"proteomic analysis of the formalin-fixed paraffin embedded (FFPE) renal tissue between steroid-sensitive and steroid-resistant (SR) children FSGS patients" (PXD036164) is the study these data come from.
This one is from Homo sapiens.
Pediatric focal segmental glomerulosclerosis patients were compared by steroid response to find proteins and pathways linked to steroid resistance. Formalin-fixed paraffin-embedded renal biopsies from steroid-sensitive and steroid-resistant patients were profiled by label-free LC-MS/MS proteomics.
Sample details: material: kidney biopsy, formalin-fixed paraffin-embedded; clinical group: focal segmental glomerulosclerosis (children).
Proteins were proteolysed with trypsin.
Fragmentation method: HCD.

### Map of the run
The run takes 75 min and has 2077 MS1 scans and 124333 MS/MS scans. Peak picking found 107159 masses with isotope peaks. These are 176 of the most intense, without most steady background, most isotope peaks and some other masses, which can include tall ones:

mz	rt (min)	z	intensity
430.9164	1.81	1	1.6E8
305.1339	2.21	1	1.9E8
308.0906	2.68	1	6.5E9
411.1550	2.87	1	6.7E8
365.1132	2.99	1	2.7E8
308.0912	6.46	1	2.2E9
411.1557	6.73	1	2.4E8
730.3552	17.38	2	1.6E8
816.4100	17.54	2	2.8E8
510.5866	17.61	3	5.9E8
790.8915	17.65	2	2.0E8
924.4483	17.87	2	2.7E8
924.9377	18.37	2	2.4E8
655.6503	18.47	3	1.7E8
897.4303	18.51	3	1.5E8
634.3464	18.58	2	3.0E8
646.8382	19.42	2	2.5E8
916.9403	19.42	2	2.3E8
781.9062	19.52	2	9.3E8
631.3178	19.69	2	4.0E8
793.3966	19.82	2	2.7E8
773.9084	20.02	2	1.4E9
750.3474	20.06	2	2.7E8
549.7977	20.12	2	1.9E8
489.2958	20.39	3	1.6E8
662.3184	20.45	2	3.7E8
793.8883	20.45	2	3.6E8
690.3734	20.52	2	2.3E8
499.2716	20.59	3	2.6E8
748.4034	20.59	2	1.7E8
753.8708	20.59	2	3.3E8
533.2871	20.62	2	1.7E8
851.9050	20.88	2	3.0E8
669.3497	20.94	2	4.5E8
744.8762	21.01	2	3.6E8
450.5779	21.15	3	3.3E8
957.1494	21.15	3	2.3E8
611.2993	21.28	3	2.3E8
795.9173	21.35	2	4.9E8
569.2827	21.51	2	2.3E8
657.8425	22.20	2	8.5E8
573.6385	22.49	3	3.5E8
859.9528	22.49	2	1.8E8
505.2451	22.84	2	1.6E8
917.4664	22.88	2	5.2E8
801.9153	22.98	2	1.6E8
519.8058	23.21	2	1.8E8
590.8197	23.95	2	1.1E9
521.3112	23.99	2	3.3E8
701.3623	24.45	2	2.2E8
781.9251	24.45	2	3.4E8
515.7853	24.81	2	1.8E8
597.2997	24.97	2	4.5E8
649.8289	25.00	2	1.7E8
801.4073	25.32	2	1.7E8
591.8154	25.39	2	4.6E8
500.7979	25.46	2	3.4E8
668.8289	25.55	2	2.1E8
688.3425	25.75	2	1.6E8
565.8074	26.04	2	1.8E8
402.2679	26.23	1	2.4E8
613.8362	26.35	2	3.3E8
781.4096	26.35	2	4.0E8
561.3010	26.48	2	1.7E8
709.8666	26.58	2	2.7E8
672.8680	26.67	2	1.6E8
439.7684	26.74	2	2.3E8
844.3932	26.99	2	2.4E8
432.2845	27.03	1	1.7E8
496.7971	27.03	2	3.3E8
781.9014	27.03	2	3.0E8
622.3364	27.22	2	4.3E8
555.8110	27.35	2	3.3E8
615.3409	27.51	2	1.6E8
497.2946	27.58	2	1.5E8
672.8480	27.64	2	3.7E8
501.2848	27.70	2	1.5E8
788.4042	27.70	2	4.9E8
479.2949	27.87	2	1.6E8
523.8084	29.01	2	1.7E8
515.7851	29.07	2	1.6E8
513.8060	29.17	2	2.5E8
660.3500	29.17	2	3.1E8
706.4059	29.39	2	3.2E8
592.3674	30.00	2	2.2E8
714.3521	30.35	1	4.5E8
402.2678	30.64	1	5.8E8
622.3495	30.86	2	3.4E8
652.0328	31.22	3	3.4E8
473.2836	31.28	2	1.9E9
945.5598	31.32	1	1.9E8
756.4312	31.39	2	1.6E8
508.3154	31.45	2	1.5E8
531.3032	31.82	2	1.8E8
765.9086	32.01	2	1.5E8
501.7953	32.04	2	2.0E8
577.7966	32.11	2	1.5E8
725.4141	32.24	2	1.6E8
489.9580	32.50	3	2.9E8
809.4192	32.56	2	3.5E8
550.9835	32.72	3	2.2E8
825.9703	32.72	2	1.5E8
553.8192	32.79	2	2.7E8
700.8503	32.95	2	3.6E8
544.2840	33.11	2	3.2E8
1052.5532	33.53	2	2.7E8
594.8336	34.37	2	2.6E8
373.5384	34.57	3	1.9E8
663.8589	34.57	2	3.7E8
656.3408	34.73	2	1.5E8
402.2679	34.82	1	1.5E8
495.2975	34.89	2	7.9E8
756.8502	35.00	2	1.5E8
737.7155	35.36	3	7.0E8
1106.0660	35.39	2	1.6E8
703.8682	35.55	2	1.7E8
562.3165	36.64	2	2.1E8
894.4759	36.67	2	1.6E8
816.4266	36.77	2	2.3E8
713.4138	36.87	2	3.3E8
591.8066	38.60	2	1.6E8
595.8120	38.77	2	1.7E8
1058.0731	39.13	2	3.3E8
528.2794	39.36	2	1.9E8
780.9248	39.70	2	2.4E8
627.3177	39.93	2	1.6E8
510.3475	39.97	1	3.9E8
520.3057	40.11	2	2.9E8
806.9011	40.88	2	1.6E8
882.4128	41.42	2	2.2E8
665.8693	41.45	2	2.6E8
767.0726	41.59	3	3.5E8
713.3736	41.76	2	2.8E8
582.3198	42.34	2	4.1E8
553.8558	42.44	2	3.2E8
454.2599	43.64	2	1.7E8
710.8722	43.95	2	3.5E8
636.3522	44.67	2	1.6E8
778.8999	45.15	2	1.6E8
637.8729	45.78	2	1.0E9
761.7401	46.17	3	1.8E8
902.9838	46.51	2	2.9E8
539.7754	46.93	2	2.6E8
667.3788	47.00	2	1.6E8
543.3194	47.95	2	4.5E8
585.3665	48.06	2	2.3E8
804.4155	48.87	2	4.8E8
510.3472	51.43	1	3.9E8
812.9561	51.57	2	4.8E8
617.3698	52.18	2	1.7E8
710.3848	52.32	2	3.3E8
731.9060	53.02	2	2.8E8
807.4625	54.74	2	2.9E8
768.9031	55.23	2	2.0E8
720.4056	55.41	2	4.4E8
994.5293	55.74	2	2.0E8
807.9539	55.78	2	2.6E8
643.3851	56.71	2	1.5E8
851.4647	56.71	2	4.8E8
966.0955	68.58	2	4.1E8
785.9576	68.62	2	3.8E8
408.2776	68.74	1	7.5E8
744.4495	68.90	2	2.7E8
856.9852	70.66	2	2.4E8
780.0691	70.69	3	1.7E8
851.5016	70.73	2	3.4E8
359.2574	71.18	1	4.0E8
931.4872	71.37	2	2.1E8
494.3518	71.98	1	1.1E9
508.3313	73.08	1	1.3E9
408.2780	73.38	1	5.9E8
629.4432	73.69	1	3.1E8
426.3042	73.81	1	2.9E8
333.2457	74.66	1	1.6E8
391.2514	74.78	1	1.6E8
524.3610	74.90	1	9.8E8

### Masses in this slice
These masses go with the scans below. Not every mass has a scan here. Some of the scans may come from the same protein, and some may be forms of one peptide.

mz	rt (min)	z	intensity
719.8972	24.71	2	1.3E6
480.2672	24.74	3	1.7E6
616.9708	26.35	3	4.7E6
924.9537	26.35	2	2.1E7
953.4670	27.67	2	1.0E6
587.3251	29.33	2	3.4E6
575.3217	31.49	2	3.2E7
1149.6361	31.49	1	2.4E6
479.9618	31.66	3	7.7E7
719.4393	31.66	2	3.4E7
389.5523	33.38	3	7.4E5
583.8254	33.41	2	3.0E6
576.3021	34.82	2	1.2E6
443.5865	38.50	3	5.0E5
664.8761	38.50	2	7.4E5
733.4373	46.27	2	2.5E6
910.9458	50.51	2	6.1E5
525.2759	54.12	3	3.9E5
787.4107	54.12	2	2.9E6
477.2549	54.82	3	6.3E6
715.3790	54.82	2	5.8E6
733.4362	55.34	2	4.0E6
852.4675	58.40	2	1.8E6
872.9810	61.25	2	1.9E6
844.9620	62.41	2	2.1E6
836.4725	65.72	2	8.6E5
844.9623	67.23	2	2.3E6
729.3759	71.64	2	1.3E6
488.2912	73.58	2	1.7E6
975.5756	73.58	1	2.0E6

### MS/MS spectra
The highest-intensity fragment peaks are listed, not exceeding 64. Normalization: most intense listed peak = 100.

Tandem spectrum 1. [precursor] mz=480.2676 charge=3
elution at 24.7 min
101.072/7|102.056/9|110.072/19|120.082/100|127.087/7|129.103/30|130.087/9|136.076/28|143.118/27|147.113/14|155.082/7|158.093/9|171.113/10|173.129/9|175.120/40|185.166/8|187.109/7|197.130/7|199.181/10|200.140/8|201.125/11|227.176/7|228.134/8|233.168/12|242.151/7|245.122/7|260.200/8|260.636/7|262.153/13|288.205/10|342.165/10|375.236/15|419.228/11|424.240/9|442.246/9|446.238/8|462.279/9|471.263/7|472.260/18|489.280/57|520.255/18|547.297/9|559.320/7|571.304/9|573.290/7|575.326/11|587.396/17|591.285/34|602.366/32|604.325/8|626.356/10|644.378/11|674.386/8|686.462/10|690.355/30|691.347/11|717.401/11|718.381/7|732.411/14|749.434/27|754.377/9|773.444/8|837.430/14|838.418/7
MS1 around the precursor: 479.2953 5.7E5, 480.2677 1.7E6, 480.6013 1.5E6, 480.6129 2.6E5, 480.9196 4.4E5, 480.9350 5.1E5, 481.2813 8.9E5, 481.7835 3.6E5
Assignment: M(ox)K(me)ETAVFINISR
Match probability: 70%
Close rivals: M(ox)KE(me)TAVFINISR (20%)
Protein: Glyoxylate reductase/hydroxypyruvate reductase (GRHPR, Q9UBQ7)
Peak identities, taking the likeliest candidate: y1+ = 175.120, y2+ = 262.153, y3+ = 375.236, y4+ = 489.280, y5+ = 602.366, y6+ = 749.434, y10++ = 575.326, b4+ = 520.255, b5+ = 591.285, b6+ = 690.355, b7+ = 837.430, y1-NH3+ = 158.093, y2-NH3+ = 245.122, y4-H2O+ = 471.263, y4-NH3+ = 472.260, y6-NH3+ = 732.411, b6-CH4SO+ = 626.356, int. AV-CO = 143.118, int. AV = 171.113, int. IS-CO = 173.129, int. IN-CO = 200.140, int. IS = 201.125, int. IN = 228.134, immonium E = 102.056, immonium F = 120.082

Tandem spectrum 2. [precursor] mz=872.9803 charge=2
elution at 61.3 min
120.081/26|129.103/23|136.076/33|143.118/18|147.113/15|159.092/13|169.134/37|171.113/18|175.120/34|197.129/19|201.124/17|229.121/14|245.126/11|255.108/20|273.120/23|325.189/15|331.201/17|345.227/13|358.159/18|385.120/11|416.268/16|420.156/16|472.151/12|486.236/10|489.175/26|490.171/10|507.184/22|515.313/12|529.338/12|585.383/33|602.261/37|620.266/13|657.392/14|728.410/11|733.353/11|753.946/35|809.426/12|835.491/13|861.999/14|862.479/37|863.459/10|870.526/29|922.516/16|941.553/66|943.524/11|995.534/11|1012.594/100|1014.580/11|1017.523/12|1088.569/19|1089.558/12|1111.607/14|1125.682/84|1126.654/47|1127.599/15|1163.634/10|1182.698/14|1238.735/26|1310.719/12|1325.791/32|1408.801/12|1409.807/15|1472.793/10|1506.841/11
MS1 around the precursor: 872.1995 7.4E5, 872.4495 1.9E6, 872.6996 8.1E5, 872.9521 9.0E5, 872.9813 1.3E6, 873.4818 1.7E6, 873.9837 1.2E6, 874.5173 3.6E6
Assignment: (cam)-NTM(ox)SLLAANNLLAGLR
Match probability: 75%
Protein: Glyoxylate reductase/hydroxypyruvate reductase (GRHPR, Q9UBQ7), if the peptide is right
Peak identities: y1+ = 175.120, y3+ = 345.227, y4+ = 416.268, y5+ = 529.338, y8+ = 870.526, y9+ = 941.553, y10+ = 1012.594, y11+ = 1125.682, y12+ = 1238.735, y13+ = 1325.791, b2+ = 273.120, b3+ = 420.156, b4+ = 507.184, b5+ = 620.266, b6+ = 733.353, y14-NH3++ = 728.410, b2-H2O+ = 255.108, b4-H2O+ = 489.175, b5-H2O+ = 602.261, b15-CH4SO+ = 1506.841, a2+ = 245.126, int. GL-CO = 143.118, int. GL = 171.113, int. SL = 201.124

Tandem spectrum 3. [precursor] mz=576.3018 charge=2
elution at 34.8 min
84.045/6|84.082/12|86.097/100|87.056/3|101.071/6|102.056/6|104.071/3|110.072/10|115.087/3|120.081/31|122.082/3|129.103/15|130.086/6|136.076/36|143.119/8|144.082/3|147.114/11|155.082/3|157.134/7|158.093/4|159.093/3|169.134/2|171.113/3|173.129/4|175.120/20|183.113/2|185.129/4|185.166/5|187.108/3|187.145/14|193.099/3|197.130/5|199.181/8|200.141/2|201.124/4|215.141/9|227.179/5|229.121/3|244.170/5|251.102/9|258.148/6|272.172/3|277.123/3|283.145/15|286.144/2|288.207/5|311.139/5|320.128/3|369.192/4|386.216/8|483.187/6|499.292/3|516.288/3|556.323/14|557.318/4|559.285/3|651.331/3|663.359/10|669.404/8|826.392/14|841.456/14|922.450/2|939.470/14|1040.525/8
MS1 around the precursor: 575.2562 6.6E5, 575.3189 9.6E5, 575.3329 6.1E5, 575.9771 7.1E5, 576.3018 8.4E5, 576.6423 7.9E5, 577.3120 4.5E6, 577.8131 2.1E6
Assignment: YFD(cam)LGLPNR
Match probability: 90%
Protein: Isocitrate dehydrogenase [NADP], mitochondrial (IDH2, P48735)
Peak identities: y1+ = 175.120, y3+ = 386.216, y4+ = 499.292, y5+ = 556.323, y6+ = 669.404, y7+ = 841.456, b2+ = 311.139, b3+ = 483.187, y1-NH3+ = 158.093, y3-NH3+ = 369.192, a2+ = 283.145, int. LG-CO = 143.119, int. LG = 171.113, immonium L/I = 86.097, immonium N = 87.056, immonium F = 120.081, immonium Y = 136.076

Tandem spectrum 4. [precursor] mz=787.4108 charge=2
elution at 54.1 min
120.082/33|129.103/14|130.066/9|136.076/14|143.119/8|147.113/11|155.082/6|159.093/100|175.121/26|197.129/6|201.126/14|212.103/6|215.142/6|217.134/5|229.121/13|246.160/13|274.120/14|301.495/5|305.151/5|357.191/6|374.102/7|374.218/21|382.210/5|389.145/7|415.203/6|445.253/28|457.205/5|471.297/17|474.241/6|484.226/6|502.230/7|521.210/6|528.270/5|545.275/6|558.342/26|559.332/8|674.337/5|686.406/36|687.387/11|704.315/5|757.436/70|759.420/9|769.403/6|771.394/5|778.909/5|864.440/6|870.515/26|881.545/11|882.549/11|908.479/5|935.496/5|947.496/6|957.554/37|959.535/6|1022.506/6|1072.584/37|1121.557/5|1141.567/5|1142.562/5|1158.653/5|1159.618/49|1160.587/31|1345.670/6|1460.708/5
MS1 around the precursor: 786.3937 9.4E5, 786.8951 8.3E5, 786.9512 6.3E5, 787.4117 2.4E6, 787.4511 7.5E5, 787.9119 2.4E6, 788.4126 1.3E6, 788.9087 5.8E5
Assignment: LDWSDSLAQLAQAR
Match probability: 99%
Protein: C-type lectin domain family 18 member A (CLEC18A, A5D8T8) (or a close relative)
Peak identities: y1+ = 175.121, y2+ = 246.160, y3+ = 374.218, y4+ = 445.253, y5+ = 558.342, y6+ = 686.406, y7+ = 757.436, y8+ = 870.515, y9+ = 957.554, y10+ = 1072.584, y11+ = 1159.618, y12+ = 1345.670, y13+ = 1460.708, b2+ = 229.121, b3+ = 415.203, b4+ = 502.230, y3-NH3+ = 357.191, y10-NH3++ = 528.270, y11-NH3+ = 1142.562, b4-H2O+ = 484.226, a2+ = 201.126, a4+ = 474.241, p-NH3++ = 778.909, int. WS = 274.120, immonium W = 159.093

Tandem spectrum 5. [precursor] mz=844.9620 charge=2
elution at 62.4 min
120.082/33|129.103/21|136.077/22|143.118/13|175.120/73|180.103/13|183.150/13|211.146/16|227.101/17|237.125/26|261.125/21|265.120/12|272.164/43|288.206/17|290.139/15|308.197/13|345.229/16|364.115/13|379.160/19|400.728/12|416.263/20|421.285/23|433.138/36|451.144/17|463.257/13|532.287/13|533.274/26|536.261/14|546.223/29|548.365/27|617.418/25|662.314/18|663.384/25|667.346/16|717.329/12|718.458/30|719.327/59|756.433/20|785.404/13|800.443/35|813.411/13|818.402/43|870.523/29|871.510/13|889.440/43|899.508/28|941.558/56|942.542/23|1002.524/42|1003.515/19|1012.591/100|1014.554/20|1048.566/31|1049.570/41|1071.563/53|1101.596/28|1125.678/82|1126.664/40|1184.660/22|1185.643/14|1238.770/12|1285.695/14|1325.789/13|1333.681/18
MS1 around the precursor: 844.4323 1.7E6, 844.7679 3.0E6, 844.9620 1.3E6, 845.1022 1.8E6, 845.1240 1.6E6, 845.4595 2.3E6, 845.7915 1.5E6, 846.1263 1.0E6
Assignment: N(deam)TM(ox)SLLAANNLLAGLR
Match probability: 98%
Protein: Glyoxylate reductase/hydroxypyruvate reductase (GRHPR, Q9UBQ7)
Peak identities: y1+ = 175.120, y2+ = 288.206, y3+ = 345.229, y4+ = 416.263, y8+ = 870.523, y9+ = 941.558, y10+ = 1012.591, y11+ = 1125.678, y12+ = 1238.770, y13+ = 1325.789, b3+ = 364.115, b4+ = 451.144, b4-H2O+ = 433.138, b5-H2O+ = 546.223

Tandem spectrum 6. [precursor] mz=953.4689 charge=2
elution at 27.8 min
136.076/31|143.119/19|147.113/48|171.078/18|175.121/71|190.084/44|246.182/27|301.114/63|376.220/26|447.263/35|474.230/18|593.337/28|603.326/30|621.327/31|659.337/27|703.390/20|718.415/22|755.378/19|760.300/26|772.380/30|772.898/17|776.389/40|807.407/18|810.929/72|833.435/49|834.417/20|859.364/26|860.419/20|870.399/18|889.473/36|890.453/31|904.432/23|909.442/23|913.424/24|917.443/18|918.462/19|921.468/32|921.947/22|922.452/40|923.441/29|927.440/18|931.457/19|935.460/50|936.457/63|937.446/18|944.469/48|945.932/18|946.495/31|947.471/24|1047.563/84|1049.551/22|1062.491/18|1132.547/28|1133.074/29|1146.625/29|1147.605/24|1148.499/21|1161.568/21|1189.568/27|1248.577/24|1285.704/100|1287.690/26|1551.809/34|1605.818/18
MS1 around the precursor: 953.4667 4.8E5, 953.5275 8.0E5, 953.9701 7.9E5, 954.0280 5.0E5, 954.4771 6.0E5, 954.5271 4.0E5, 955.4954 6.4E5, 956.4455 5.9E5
Assignment: (cam)-DQTDDQVTIDSALATQK
Match probability: 40%
Close rivals: D(cam)QTDDQVTIDSALATQK (30%)
Protein: Isocitrate dehydrogenase [NADP], mitochondrial (IDH2, P48735), if the peptide is right
Peak identities, taking the likeliest candidate: y1+ = 147.113, y3+ = 376.220, y4+ = 447.263, y7+ = 718.415, y8+ = 833.435, y10+ = 1047.563, y11+ = 1146.625, y15+ = 1605.818, b2+ = 301.114

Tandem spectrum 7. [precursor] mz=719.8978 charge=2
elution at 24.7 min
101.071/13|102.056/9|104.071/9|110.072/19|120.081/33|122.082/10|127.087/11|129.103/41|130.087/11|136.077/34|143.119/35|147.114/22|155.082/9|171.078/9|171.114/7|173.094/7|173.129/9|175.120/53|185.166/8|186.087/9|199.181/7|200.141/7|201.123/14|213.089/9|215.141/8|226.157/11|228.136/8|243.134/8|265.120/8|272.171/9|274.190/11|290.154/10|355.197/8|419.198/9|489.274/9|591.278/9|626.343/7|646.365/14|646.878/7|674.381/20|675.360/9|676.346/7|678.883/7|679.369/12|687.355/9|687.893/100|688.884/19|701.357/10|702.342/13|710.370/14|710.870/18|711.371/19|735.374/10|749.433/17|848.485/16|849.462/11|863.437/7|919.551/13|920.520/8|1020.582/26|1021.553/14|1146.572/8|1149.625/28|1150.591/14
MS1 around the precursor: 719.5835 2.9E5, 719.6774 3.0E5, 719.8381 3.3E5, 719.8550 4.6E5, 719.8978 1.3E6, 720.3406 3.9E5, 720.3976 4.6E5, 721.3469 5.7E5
Assignment: M(ox)K(me)ETAVFINISR
Match probability: 90%
Protein: Glyoxylate reductase/hydroxypyruvate reductase (GRHPR, Q9UBQ7)
Peak identities: y1+ = 175.120, y4+ = 489.274, y6+ = 749.433, y7+ = 848.485, y8+ = 919.551, y9+ = 1020.582, y10+ = 1149.625, y11++ = 646.365, b2+ = 290.154, b3+ = 419.198, b5+ = 591.278, b3-CH4SO+ = 355.197, p-CH4SO++ = 687.893, p-NH3++ = 711.371, immonium E = 102.056, immonium F = 120.081

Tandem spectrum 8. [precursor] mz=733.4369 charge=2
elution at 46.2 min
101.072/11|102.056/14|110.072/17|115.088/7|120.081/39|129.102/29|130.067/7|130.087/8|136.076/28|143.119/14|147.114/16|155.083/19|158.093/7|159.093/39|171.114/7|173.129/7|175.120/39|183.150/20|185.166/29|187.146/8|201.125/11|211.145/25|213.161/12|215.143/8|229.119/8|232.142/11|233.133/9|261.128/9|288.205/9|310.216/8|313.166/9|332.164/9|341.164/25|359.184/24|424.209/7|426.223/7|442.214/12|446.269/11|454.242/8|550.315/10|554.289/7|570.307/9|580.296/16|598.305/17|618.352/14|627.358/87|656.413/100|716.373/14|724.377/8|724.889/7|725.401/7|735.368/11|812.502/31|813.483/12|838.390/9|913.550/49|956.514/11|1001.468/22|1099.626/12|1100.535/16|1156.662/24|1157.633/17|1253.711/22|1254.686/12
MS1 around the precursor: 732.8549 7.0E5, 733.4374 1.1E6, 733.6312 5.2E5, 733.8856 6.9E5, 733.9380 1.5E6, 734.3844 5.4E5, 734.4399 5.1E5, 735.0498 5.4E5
Assignment: LVPGWTK(fo)PITIGR
Match probability: 90%
Protein: Isocitrate dehydrogenase [NADP], mitochondrial (IDH2, P48735)
Peak identities: y1+ = 175.120, y2+ = 232.142, y4+ = 446.269, y6+ = 656.413, y7+ = 812.502, y8+ = 913.550, y9+ = 1099.626, y9++ = 550.315, y10+ = 1156.662, y11+ = 1253.711, y11++ = 627.358, b2+ = 213.161, b3+ = 310.216, y1-NH3+ = 158.093, y11-H2O++ = 618.352, a2+ = 185.166, int. IG-CO = 143.119, int. PG = 155.083, int. IG = 171.114, int. PI-CO = 183.150, int. PI = 211.145, int. PGW = 341.164, int. PGWT = 442.214, int. PGWTK(fo) = 598.305, immonium W = 159.093

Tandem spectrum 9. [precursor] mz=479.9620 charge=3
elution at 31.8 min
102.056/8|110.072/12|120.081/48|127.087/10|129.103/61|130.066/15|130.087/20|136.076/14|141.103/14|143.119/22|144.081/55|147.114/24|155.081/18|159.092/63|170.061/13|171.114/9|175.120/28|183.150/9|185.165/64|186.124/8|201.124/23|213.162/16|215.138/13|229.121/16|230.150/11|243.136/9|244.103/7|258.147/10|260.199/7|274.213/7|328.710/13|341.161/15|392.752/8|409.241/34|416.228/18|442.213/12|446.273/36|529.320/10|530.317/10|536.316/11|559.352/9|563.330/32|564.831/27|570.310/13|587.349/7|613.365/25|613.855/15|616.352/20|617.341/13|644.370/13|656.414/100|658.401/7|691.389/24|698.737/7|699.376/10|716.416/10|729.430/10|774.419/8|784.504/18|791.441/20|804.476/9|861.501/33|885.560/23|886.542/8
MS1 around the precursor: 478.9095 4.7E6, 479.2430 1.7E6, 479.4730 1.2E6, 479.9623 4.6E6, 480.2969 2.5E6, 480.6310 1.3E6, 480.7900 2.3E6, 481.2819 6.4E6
Relative to scan 8, this peptide measures about 28.00 Da lighter. Recurring here: scan 8's b2+, y1+, y4+ and y6+. Shifted by that mass, divided by the ion's charge: scan 8's y7+ to 784.504, y8+ to 885.560, y9++ to 536.316, y11++ to 613.365.
Assignment: LVPGWTKPITIGR
Match probability: 99%
Protein: Isocitrate dehydrogenase [NADP], mitochondrial (IDH2, P48735)
Peak identities: y1+ = 175.120, y4+ = 446.273, y5+ = 559.352, y6+ = 656.414, y6++ = 328.710, y7+ = 784.504, y7++ = 392.752, y8+ = 885.560, y9++ = 536.316, y10++ = 564.831, y11++ = 613.365, y11+++ = 409.241, b2+ = 213.162, b8-H2O+ = 861.501, a2+ = 185.165, int. PGW = 341.161, int. WTK = 416.228, int. PGWT = 442.213, immonium W = 159.092

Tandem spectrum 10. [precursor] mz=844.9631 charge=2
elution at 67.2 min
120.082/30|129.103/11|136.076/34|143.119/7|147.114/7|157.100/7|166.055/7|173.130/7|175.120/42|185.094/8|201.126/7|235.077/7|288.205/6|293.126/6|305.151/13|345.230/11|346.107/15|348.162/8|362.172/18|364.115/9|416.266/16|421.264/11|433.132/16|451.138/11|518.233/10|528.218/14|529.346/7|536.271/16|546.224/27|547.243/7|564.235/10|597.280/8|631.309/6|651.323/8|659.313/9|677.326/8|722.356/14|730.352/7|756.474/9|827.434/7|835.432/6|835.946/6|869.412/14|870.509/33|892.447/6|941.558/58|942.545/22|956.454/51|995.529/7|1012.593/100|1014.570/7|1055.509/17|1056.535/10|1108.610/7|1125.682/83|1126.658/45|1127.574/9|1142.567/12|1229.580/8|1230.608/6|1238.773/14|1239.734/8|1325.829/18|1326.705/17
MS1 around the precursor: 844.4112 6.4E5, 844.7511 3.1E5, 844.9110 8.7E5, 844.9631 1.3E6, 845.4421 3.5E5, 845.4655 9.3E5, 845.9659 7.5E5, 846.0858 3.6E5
Same precursor as scan 5, but 5 min later. Shared peaks include scan 5's y2+, y3+, y4+, y8+, y9+, y10+, y11+ and y12+.
Assignment: N(deam)TM(ox)SLLAANNLLAGLR
Match probability: 99%
Protein: Glyoxylate reductase/hydroxypyruvate reductase (GRHPR, Q9UBQ7)
Peak identities: y1+ = 175.120, y2+ = 288.205, y3+ = 345.230, y4+ = 416.266, y5+ = 529.346, y7+ = 756.474, y8+ = 870.509, y9+ = 941.558, y10+ = 1012.593, y11+ = 1125.682, y12+ = 1238.773, b3+ = 364.115, b5+ = 564.235, b6+ = 677.326, b3-H2O+ = 346.107, b4-H2O+ = 433.132, b5-H2O+ = 546.224, b6-H2O+ = 659.313, b7-H2O+ = 730.352, b11-H2O+ = 1142.567, b13-H2O+ = 1326.705, p-H2O++ = 835.946, int. SL-CO = 173.130, int. SL = 201.126, int. M(ox)S = 235.077, int. M(ox)SL = 348.162

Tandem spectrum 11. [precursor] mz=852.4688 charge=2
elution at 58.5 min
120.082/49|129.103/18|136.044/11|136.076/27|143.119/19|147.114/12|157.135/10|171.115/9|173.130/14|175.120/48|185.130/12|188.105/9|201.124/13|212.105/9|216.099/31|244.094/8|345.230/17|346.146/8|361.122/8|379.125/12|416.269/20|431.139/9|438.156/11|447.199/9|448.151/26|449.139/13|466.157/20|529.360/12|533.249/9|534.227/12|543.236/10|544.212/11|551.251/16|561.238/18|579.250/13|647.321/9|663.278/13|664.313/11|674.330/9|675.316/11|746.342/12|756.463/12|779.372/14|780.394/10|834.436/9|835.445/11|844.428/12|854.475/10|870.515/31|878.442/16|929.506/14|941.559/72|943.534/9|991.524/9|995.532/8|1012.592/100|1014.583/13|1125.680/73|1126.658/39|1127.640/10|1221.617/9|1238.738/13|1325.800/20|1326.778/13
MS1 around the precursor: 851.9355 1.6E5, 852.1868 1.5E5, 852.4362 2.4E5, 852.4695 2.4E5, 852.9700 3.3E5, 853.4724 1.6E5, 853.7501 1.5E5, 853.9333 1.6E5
Against scan 10, this peptide measures about 15.01 Da heavier. Recurring here: scan 10's y1+, y3+, y4+, y7+, y8+, y9+, y10+ and y11+. Moved by the same mass: that scan's b3+ to 379.125, b5+ to 579.250.
Assignment: NTM(diox)SLLAANNLLAGLR
Match probability: 90%
Protein: Glyoxylate reductase/hydroxypyruvate reductase (GRHPR, Q9UBQ7)
Peak identities: y1+ = 175.120, y3+ = 345.230, y4+ = 416.269, y7+ = 756.463, y8+ = 870.515, y9+ = 941.559, y10+ = 1012.592, y11+ = 1125.680, y12+ = 1238.738, y13+ = 1325.800, b2+ = 216.099, b3+ = 379.125, b4+ = 466.157, b5+ = 579.250, b3-H2O+ = 361.122, b4-H2O+ = 448.151, b4-NH3+ = 449.139, b5-H2O+ = 561.238, b6-H2O+ = 674.330, b7-NH3+ = 746.342, a2+ = 188.105, a5+ = 551.251, int. GL-CO = 143.119, int. LA-CO = 157.135, int. GL = 171.115, int. SL-CO = 173.130, int. LA = 185.130, int. SL = 201.124

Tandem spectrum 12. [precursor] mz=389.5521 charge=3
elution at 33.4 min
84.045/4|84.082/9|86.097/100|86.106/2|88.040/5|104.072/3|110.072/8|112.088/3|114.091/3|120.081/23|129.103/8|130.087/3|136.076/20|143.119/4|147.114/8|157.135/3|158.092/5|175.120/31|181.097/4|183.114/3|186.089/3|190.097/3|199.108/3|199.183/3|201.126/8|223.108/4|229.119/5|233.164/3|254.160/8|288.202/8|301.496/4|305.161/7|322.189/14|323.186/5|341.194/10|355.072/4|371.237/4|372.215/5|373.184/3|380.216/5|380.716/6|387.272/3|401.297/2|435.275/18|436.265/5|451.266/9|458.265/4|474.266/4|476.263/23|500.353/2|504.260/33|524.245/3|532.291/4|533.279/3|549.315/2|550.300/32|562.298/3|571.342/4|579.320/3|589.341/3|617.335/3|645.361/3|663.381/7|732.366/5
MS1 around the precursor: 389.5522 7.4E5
Assignment: RPSYLDLFR
Match probability: 99%
Protein: Solute carrier family 22 member 7 (SLC22A7, Q9Y694)
Peak identities: y1+ = 175.120, y2+ = 322.189, y3+ = 435.275, y4+ = 550.300, y5+ = 663.381, b2+ = 254.160, b3+ = 341.194, b4+ = 504.260, b5+ = 617.335, b6+ = 732.366, y1-NH3+ = 158.092, y2-NH3+ = 305.161, y4-H2O+ = 532.291, y4-NH3+ = 533.279, y5-H2O+ = 645.361, b3-H2O+ = 323.186, a4+ = 476.263, int. LD-CO = 201.126, int. LD = 229.119, immonium L/I = 86.097, immonium D = 88.040, immonium R-NH3 = 112.088, immonium F = 120.081, immonium Y = 136.076

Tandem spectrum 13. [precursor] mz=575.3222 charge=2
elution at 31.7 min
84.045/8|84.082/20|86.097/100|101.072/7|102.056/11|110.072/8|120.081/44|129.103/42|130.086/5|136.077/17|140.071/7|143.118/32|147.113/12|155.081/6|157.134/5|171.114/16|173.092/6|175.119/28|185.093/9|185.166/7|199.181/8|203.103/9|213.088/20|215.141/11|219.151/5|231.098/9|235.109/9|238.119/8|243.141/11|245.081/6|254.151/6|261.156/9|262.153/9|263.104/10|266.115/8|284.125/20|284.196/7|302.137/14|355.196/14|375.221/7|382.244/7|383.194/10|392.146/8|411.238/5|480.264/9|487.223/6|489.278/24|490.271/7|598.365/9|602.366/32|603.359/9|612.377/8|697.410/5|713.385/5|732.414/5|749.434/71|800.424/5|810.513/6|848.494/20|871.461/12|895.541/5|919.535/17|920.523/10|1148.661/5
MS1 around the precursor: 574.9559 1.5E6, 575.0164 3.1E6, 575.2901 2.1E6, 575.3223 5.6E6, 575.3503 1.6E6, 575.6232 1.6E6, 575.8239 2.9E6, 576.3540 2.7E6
Relative to scan 7, the neutral mass is about 289.15 Da lighter. Shared peaks include that scan's y1+, y4+, y6+, y7+ and y8+.
Assignment: ETAVFINISR
Match probability: 99%
Protein: Glyoxylate reductase/hydroxypyruvate reductase (GRHPR, Q9UBQ7)
Peak identities: y1+ = 175.119, y2+ = 262.153, y4+ = 489.278, y5+ = 602.366, y6+ = 749.434, y6++ = 375.221, y7+ = 848.494, y8+ = 919.535, b2+ = 231.098, b3+ = 302.137, y6-NH3+ = 732.414, b2-H2O+ = 213.088, b3-H2O+ = 284.125, b4-H2O+ = 383.194, b8-NH3+ = 871.461, a1+ = 102.056, a2+ = 203.103, int. AV-CO = 143.118, int. TA-H2O = 155.081, int. AV = 171.114, int. TA = 173.092, immonium E-H2O = 84.045, immonium L/I = 86.097, immonium F = 120.081

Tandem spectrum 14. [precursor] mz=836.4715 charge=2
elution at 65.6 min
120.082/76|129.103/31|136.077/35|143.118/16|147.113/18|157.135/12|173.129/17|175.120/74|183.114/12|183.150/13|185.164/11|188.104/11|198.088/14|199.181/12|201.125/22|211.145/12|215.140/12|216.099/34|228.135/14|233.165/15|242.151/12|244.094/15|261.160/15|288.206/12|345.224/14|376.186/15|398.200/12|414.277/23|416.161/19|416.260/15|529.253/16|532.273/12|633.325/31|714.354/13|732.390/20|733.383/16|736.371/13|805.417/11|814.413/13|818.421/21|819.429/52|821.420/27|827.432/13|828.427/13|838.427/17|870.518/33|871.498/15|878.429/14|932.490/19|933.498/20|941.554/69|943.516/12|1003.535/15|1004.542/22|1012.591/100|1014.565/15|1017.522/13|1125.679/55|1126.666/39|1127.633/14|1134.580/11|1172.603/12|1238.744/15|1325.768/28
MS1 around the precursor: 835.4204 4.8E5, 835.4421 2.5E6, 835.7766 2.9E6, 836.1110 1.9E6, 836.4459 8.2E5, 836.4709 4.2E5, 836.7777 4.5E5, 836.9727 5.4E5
Against scan 11, the neutral mass is about 31.99 Da lighter. Shared peaks include that scan's y1+, y3+, y4+, y8+, y9+, y10+, y11+ and y12+.
Assignment: NTMSLLAANNLLAGLR
Match probability: 99%
Protein: Glyoxylate reductase/hydroxypyruvate reductase (GRHPR, Q9UBQ7)
Peak identities: y1+ = 175.120, y2+ = 288.206, y3+ = 345.224, y4+ = 416.260, y8+ = 870.518, y9+ = 941.554, y10+ = 1012.591, y11+ = 1125.679, y12+ = 1238.744, b2+ = 216.099, b2-H2O+ = 198.088, b4-H2O+ = 416.161, b5-H2O+ = 529.253, b7-NH3+ = 714.354, a2+ = 188.104, int. LAG = 242.151

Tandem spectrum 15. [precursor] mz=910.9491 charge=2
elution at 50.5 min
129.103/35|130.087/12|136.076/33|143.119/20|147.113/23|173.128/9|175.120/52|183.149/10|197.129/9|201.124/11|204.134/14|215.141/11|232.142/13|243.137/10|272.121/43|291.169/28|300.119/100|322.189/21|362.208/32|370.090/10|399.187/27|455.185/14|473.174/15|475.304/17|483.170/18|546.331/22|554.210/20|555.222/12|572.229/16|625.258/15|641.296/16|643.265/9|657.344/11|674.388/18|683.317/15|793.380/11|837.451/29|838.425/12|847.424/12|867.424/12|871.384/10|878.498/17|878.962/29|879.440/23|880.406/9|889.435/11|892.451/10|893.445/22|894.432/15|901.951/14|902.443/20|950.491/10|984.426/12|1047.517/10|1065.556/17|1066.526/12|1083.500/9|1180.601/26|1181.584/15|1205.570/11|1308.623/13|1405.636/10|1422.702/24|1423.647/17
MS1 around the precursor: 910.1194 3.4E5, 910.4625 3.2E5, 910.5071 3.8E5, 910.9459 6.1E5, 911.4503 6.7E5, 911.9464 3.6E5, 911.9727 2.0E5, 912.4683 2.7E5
Assignment: (fo)-GDVVNQDDLYQALASGK
Match probability: 85%
Protein: Glyoxylate reductase/hydroxypyruvate reductase (GRHPR, Q9UBQ7)
Peak identities: y1+ = 147.113, y2+ = 204.134, y3+ = 291.169, y4+ = 362.208, y6+ = 546.331, y7+ = 674.388, y8+ = 837.451, y10+ = 1065.556, y11+ = 1180.601, y12+ = 1308.623, y13+ = 1422.702, b3+ = 300.119, b4+ = 399.187, b6+ = 641.296, b9+ = 984.426, y1-H2O+ = 129.103, y1-NH3+ = 130.087, y7-NH3+ = 657.344, y13-NH3+ = 1405.636, a3+ = 272.121, immonium Y = 136.076

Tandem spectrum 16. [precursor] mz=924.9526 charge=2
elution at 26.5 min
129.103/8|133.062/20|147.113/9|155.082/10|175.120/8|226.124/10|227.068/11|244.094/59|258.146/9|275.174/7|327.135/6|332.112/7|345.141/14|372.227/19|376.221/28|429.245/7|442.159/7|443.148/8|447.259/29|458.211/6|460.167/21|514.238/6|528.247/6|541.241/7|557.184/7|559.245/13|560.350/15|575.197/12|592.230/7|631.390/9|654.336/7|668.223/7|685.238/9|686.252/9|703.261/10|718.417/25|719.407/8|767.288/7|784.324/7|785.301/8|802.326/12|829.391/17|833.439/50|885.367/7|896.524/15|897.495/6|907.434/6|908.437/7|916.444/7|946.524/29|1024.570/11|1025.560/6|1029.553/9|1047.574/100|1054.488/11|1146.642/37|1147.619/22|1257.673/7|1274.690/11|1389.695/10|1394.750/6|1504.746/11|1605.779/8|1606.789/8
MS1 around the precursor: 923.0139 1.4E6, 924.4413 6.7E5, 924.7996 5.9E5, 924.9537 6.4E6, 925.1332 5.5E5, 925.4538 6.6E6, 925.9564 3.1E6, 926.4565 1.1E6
Assignment: DQTDDQVTIDSALATQK
Match probability: 99%
Protein: Isocitrate dehydrogenase [NADP], mitochondrial (IDH2, P48735)
Peak identities: y1+ = 147.113, y2+ = 275.174, y3+ = 376.221, y4+ = 447.259, y5+ = 560.350, y6+ = 631.390, y7+ = 718.417, y8+ = 833.439, y9+ = 946.524, y10+ = 1047.574, y11+ = 1146.642, y12+ = 1274.690, y14+ = 1504.746, b2+ = 244.094, b3+ = 345.141, b4+ = 460.167, b5+ = 575.197, b6+ = 703.261, b7+ = 802.326, y1-H2O+ = 129.103, y2-NH3+ = 258.146, y4-H2O+ = 429.245, y10-H2O+ = 1029.553, y12-NH3+ = 1257.673, b2-NH3+ = 227.068, b3-H2O+ = 327.135, b4-H2O+ = 442.159, b4-NH3+ = 443.148, b5-H2O+ = 557.184, b6-H2O+ = 685.238, b7-H2O+ = 784.324, b7-NH3+ = 785.301, b8-H2O+ = 885.367, p-NH3++ = 916.444, int. TDD = 332.112

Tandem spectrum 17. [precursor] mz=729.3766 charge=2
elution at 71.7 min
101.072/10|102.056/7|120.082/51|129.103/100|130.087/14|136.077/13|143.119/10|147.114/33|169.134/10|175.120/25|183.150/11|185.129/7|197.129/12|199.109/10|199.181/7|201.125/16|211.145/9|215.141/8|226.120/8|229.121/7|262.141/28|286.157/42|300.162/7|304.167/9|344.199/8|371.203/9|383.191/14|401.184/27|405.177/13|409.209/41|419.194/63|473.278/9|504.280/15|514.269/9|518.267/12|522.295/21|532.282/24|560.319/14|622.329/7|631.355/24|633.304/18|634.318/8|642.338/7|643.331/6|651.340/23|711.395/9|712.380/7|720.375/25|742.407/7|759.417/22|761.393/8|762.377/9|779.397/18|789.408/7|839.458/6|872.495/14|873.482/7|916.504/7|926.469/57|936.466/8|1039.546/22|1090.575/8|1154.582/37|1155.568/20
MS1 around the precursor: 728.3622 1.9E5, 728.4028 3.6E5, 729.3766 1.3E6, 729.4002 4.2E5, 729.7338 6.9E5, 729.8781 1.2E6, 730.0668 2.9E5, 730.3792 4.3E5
Assignment: (fo)-FKDIFQEIFDK
Match probability: 70%
Close rivals: FK(fo)DIFQEIFDK (20%)
Protein: Isocitrate dehydrogenase [NADP], mitochondrial (IDH2, P48735)
Peak identities, taking the likeliest candidate: y1+ = 147.114, y2+ = 262.141, y3+ = 409.209, y4+ = 522.295, y5+ = 651.340, y6+ = 779.397, y7+ = 926.469, y8+ = 1039.546, y9+ = 1154.582, b2+ = 304.167, b3+ = 419.194, b4+ = 532.282, y1-H2O+ = 129.103, y1-NH3+ = 130.087, y4-H2O+ = 504.280, y5-NH3+ = 634.318, y6-H2O+ = 761.393, y6-NH3+ = 762.377, b2-H2O+ = 286.157, b3-H2O+ = 401.184, b4-H2O+ = 514.269, b6-H2O+ = 789.408, p-H2O++ = 720.375, int. DI-CO = 201.125, int. DI = 229.121, int. FQE = 405.177, int. IFQE = 518.267, immonium Q = 101.072, immonium E = 102.056, immonium F = 120.082

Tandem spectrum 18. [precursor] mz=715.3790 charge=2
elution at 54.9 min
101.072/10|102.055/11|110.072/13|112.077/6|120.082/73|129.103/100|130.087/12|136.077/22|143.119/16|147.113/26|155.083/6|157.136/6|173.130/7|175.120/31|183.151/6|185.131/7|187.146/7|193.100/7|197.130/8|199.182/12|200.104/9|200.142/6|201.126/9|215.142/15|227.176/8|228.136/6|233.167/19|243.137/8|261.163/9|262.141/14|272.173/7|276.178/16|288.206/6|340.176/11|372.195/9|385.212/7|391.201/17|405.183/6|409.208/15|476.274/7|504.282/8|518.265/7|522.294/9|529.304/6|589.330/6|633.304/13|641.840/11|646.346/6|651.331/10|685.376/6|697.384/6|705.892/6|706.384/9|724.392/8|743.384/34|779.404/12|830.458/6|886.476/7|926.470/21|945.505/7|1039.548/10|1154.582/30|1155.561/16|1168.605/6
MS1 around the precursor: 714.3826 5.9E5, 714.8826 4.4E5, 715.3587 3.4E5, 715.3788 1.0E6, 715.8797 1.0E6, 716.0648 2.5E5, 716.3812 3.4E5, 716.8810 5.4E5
Assignment: FKDIFQEIFDK
Match probability: 99%
Protein: Isocitrate dehydrogenase [NADP], mitochondrial (IDH2, P48735)
Peak identities: y1+ = 147.113, y2+ = 262.141, y3+ = 409.208, y4+ = 522.294, y5+ = 651.331, y7+ = 926.470, y8+ = 1039.548, y9+ = 1154.582, y10++ = 641.840, b3+ = 391.201, b4+ = 504.282, b6+ = 779.404, b9+ = 1168.605, y1-H2O+ = 129.103, y1-NH3+ = 130.087, b10-H2O++ = 633.304, int. IFQE = 518.265, immonium Q = 101.072, immonium E = 102.055, immonium F = 120.082

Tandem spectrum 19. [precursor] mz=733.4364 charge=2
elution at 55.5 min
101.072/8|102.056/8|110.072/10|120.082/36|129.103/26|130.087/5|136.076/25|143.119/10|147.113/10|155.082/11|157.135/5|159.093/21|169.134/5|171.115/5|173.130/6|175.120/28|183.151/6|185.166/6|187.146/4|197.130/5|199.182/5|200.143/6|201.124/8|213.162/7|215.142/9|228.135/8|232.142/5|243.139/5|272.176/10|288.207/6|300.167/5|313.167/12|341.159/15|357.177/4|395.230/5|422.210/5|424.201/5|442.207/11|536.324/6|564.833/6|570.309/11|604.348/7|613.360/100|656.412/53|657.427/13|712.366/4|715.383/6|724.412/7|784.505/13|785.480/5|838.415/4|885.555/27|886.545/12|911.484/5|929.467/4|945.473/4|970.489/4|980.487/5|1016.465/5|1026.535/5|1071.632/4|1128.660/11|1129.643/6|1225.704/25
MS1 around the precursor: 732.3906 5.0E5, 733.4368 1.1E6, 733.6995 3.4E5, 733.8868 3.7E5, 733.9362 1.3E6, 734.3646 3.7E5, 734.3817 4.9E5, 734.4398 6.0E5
The same precursor as scan 8, but 9 min later. A modification may sit on another residue here, which would move the fragments between the two sites. The peaks in common include that scan's y1+, y2+ and y6+.
Assignment: (fo)-LVPGWTKPITIGR
Match probability: 85%
Protein: Isocitrate dehydrogenase [NADP], mitochondrial (IDH2, P48735)
Peak identities: y1+ = 175.120, y2+ = 232.142, y6+ = 656.412, y7+ = 784.505, y8+ = 885.555, y9+ = 1071.632, y9++ = 536.324, y10+ = 1128.660, y10++ = 564.833, y11+ = 1225.704, y11++ = 613.360, b4+ = 395.230, y11-H2O++ = 604.348, a2+ = 213.162, int. IG-CO = 143.119, int. PG = 155.082, int. VP-CO = 169.134, int. IG = 171.115, int. IT-CO = 187.146, int. VP = 197.130, int. IT = 215.142, int. PGWT = 442.207, int. PGWTK = 570.309, immonium W = 159.093

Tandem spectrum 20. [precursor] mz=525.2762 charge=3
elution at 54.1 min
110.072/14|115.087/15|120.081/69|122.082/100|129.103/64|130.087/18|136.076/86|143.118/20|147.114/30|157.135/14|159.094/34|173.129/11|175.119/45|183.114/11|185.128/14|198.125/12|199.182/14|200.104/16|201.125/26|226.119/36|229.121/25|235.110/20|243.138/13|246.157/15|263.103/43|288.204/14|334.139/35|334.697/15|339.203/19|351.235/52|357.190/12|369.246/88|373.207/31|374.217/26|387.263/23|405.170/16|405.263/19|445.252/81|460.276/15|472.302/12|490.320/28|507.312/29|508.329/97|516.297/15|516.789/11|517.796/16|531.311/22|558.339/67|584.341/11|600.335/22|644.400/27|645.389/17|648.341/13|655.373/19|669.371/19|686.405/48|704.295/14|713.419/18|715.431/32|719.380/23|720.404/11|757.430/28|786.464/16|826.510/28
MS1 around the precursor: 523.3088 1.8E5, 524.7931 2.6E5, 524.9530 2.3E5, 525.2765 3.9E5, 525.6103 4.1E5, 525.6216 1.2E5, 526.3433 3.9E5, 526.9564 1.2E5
The same neutral mass as scan 4, in a different charge state and at about the same time. The peaks in common include scan 4's b2+, y1+, y2+, y3+, y4+, y5+, y6+ and y7+.
Assignment: LDWSDSLAQLAQAR
Match probability: 99%
Protein: C-type lectin domain family 18 member A (CLEC18A, A5D8T8) (or a close relative)
Peak identities: y1+ = 175.119, y2+ = 246.157, y3+ = 374.217, y4+ = 445.252, y5+ = 558.339, y6+ = 686.405, y7+ = 757.430, b2+ = 229.121, b6+ = 704.295, y3-NH3+ = 357.190, y6-NH3+ = 669.371, a2+ = 201.125, immonium W = 159.094

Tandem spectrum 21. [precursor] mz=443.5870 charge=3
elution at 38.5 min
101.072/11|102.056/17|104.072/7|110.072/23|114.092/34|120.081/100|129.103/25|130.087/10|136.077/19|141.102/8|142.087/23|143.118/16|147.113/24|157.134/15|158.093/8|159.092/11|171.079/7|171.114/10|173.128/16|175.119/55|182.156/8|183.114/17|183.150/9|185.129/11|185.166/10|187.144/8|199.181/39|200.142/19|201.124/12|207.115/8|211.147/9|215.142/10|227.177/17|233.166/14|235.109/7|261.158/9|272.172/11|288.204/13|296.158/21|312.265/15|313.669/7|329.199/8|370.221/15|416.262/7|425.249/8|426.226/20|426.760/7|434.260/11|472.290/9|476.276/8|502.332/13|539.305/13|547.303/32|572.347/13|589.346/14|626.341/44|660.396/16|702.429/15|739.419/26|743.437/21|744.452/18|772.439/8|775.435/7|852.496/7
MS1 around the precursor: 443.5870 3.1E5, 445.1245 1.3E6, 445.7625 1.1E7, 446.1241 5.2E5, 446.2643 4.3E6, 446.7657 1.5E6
Assignment: ESFLLLSLHNR
Match probability: 99%
Protein: C-type lectin domain family 18 member A (CLEC18A, A5D8T8) (or a close relative)
Peak identities: y1+ = 175.119, y3+ = 426.226, y4+ = 539.305, y5+ = 626.341, y5++ = 313.669, y6+ = 739.419, y6++ = 370.221, y7+ = 852.496, y7++ = 426.760, y1-NH3+ = 158.093, b7-H2O+ = 772.439, a1+ = 102.056, immonium H = 110.072, immonium F = 120.081

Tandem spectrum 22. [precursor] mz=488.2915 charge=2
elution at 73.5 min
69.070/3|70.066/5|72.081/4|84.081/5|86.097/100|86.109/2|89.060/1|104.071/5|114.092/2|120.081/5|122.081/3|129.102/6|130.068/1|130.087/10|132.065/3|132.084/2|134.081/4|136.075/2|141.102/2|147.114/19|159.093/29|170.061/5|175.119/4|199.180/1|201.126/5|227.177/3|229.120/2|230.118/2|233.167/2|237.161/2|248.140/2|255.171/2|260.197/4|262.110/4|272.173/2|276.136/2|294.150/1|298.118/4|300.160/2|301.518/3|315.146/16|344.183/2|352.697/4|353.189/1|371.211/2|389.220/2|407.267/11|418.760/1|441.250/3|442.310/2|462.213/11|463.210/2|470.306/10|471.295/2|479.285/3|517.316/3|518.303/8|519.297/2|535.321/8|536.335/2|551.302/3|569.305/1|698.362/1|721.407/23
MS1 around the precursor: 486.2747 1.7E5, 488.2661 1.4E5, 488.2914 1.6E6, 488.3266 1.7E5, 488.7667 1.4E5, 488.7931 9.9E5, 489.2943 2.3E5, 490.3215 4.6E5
Assignment: (fo)-IIWQFIK
Match probability: 85%
Protein: Isocitrate dehydrogenase [NADP], mitochondrial (IDH2, P48735)
Peak identities: y1+ = 147.114, y2+ = 260.197, y3+ = 407.267, y4+ = 535.321, y5+ = 721.407, b2+ = 255.171, b3+ = 441.250, b4+ = 569.305, y1-H2O+ = 129.102, y1-NH3+ = 130.087, y4-H2O+ = 517.316, y4-NH3+ = 518.303, y5-NH3++ = 352.697, b2-H2O+ = 237.161, b4-H2O+ = 551.302, b5-H2O+ = 698.362, a1+ = 114.092, a2+ = 227.177, p-H2O++ = 479.285, int. QF-CO = 248.140, int. QF = 276.136, int. WQ = 315.146, int. QFI = 389.220, int. WQF = 462.213, immonium K-NH3 = 84.081, immonium L/I = 86.097, immonium F = 120.081, immonium W = 159.093

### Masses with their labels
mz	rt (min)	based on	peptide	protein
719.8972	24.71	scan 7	M(ox)K(me)ETAVFINISR	GRHPR
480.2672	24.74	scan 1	M(ox)K(me)ETAVFINISR (site uncertain)	GRHPR
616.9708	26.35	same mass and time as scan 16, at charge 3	DQTDDQVTIDSALATQK	IDH2
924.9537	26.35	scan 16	DQTDDQVTIDSALATQK	IDH2
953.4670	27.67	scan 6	(cam)-DQTDDQVTIDSALATQK (only a guess)	IDH2, if the peptide is right
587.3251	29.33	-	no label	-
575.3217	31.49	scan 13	ETAVFINISR	GRHPR
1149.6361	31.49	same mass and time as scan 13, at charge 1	ETAVFINISR	GRHPR
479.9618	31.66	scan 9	LVPGWTKPITIGR	IDH2
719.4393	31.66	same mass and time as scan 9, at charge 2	LVPGWTKPITIGR	IDH2
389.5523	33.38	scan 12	RPSYLDLFR	SLC22A7
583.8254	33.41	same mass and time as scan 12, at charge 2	RPSYLDLFR	SLC22A7
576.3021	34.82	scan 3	YFD(cam)LGLPNR	IDH2
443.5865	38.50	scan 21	ESFLLLSLHNR	CLEC18A (or a close relative)
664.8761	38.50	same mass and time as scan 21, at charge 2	ESFLLLSLHNR	CLEC18A (or a close relative)
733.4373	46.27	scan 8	LVPGWTK(fo)PITIGR	IDH2
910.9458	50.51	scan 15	(fo)-GDVVNQDDLYQALASGK	GRHPR
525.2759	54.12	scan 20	LDWSDSLAQLAQAR	CLEC18A (or a close relative)
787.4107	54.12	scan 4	LDWSDSLAQLAQAR	CLEC18A (or a close relative)
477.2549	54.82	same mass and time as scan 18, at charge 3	FKDIFQEIFDK	IDH2
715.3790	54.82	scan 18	FKDIFQEIFDK	IDH2
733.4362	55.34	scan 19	(fo)-LVPGWTKPITIGR	IDH2
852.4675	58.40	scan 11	NTM(diox)SLLAANNLLAGLR	GRHPR
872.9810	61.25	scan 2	(cam)-NTM(ox)SLLAANNLLAGLR (uncertain)	GRHPR, if the peptide is right
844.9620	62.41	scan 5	N(deam)TM(ox)SLLAANNLLAGLR	GRHPR
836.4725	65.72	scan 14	NTMSLLAANNLLAGLR	GRHPR
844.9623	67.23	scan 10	N(deam)TM(ox)SLLAANNLLAGLR	GRHPR
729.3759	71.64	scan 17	(fo)-FKDIFQEIFDK (site uncertain)	IDH2
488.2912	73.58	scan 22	(fo)-IIWQFIK	IDH2
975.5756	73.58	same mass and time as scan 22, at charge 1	(fo)-IIWQFIK	IDH2

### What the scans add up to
- Scans 1, 5, 7, 10, 11, 13, 14 and 15: 4 peptides of Glyoxylate reductase/hydroxypyruvate reductase (GRHPR, Q9UBQ7). These scans cover residues 234-262 and 303-318 of its 328 residues. Scan 2 may belong here too.
- Scans 3, 8, 9, 16, 17, 18, 19 and 22: 5 peptides of Isocitrate dehydrogenase [NADP], mitochondrial (IDH2, P48735). These scans cover residues 61-67, 81-106, 160-172 and 262-272 of its 452 residues. Scan 6 may belong here too.
- Scans 4, 20 and 21: 2 peptides of C-type lectin domain family 18 member A (CLEC18A, A5D8T8). These scans cover residues 47-57 and 72-85 of its 446 residues. Each could also come from a close relative.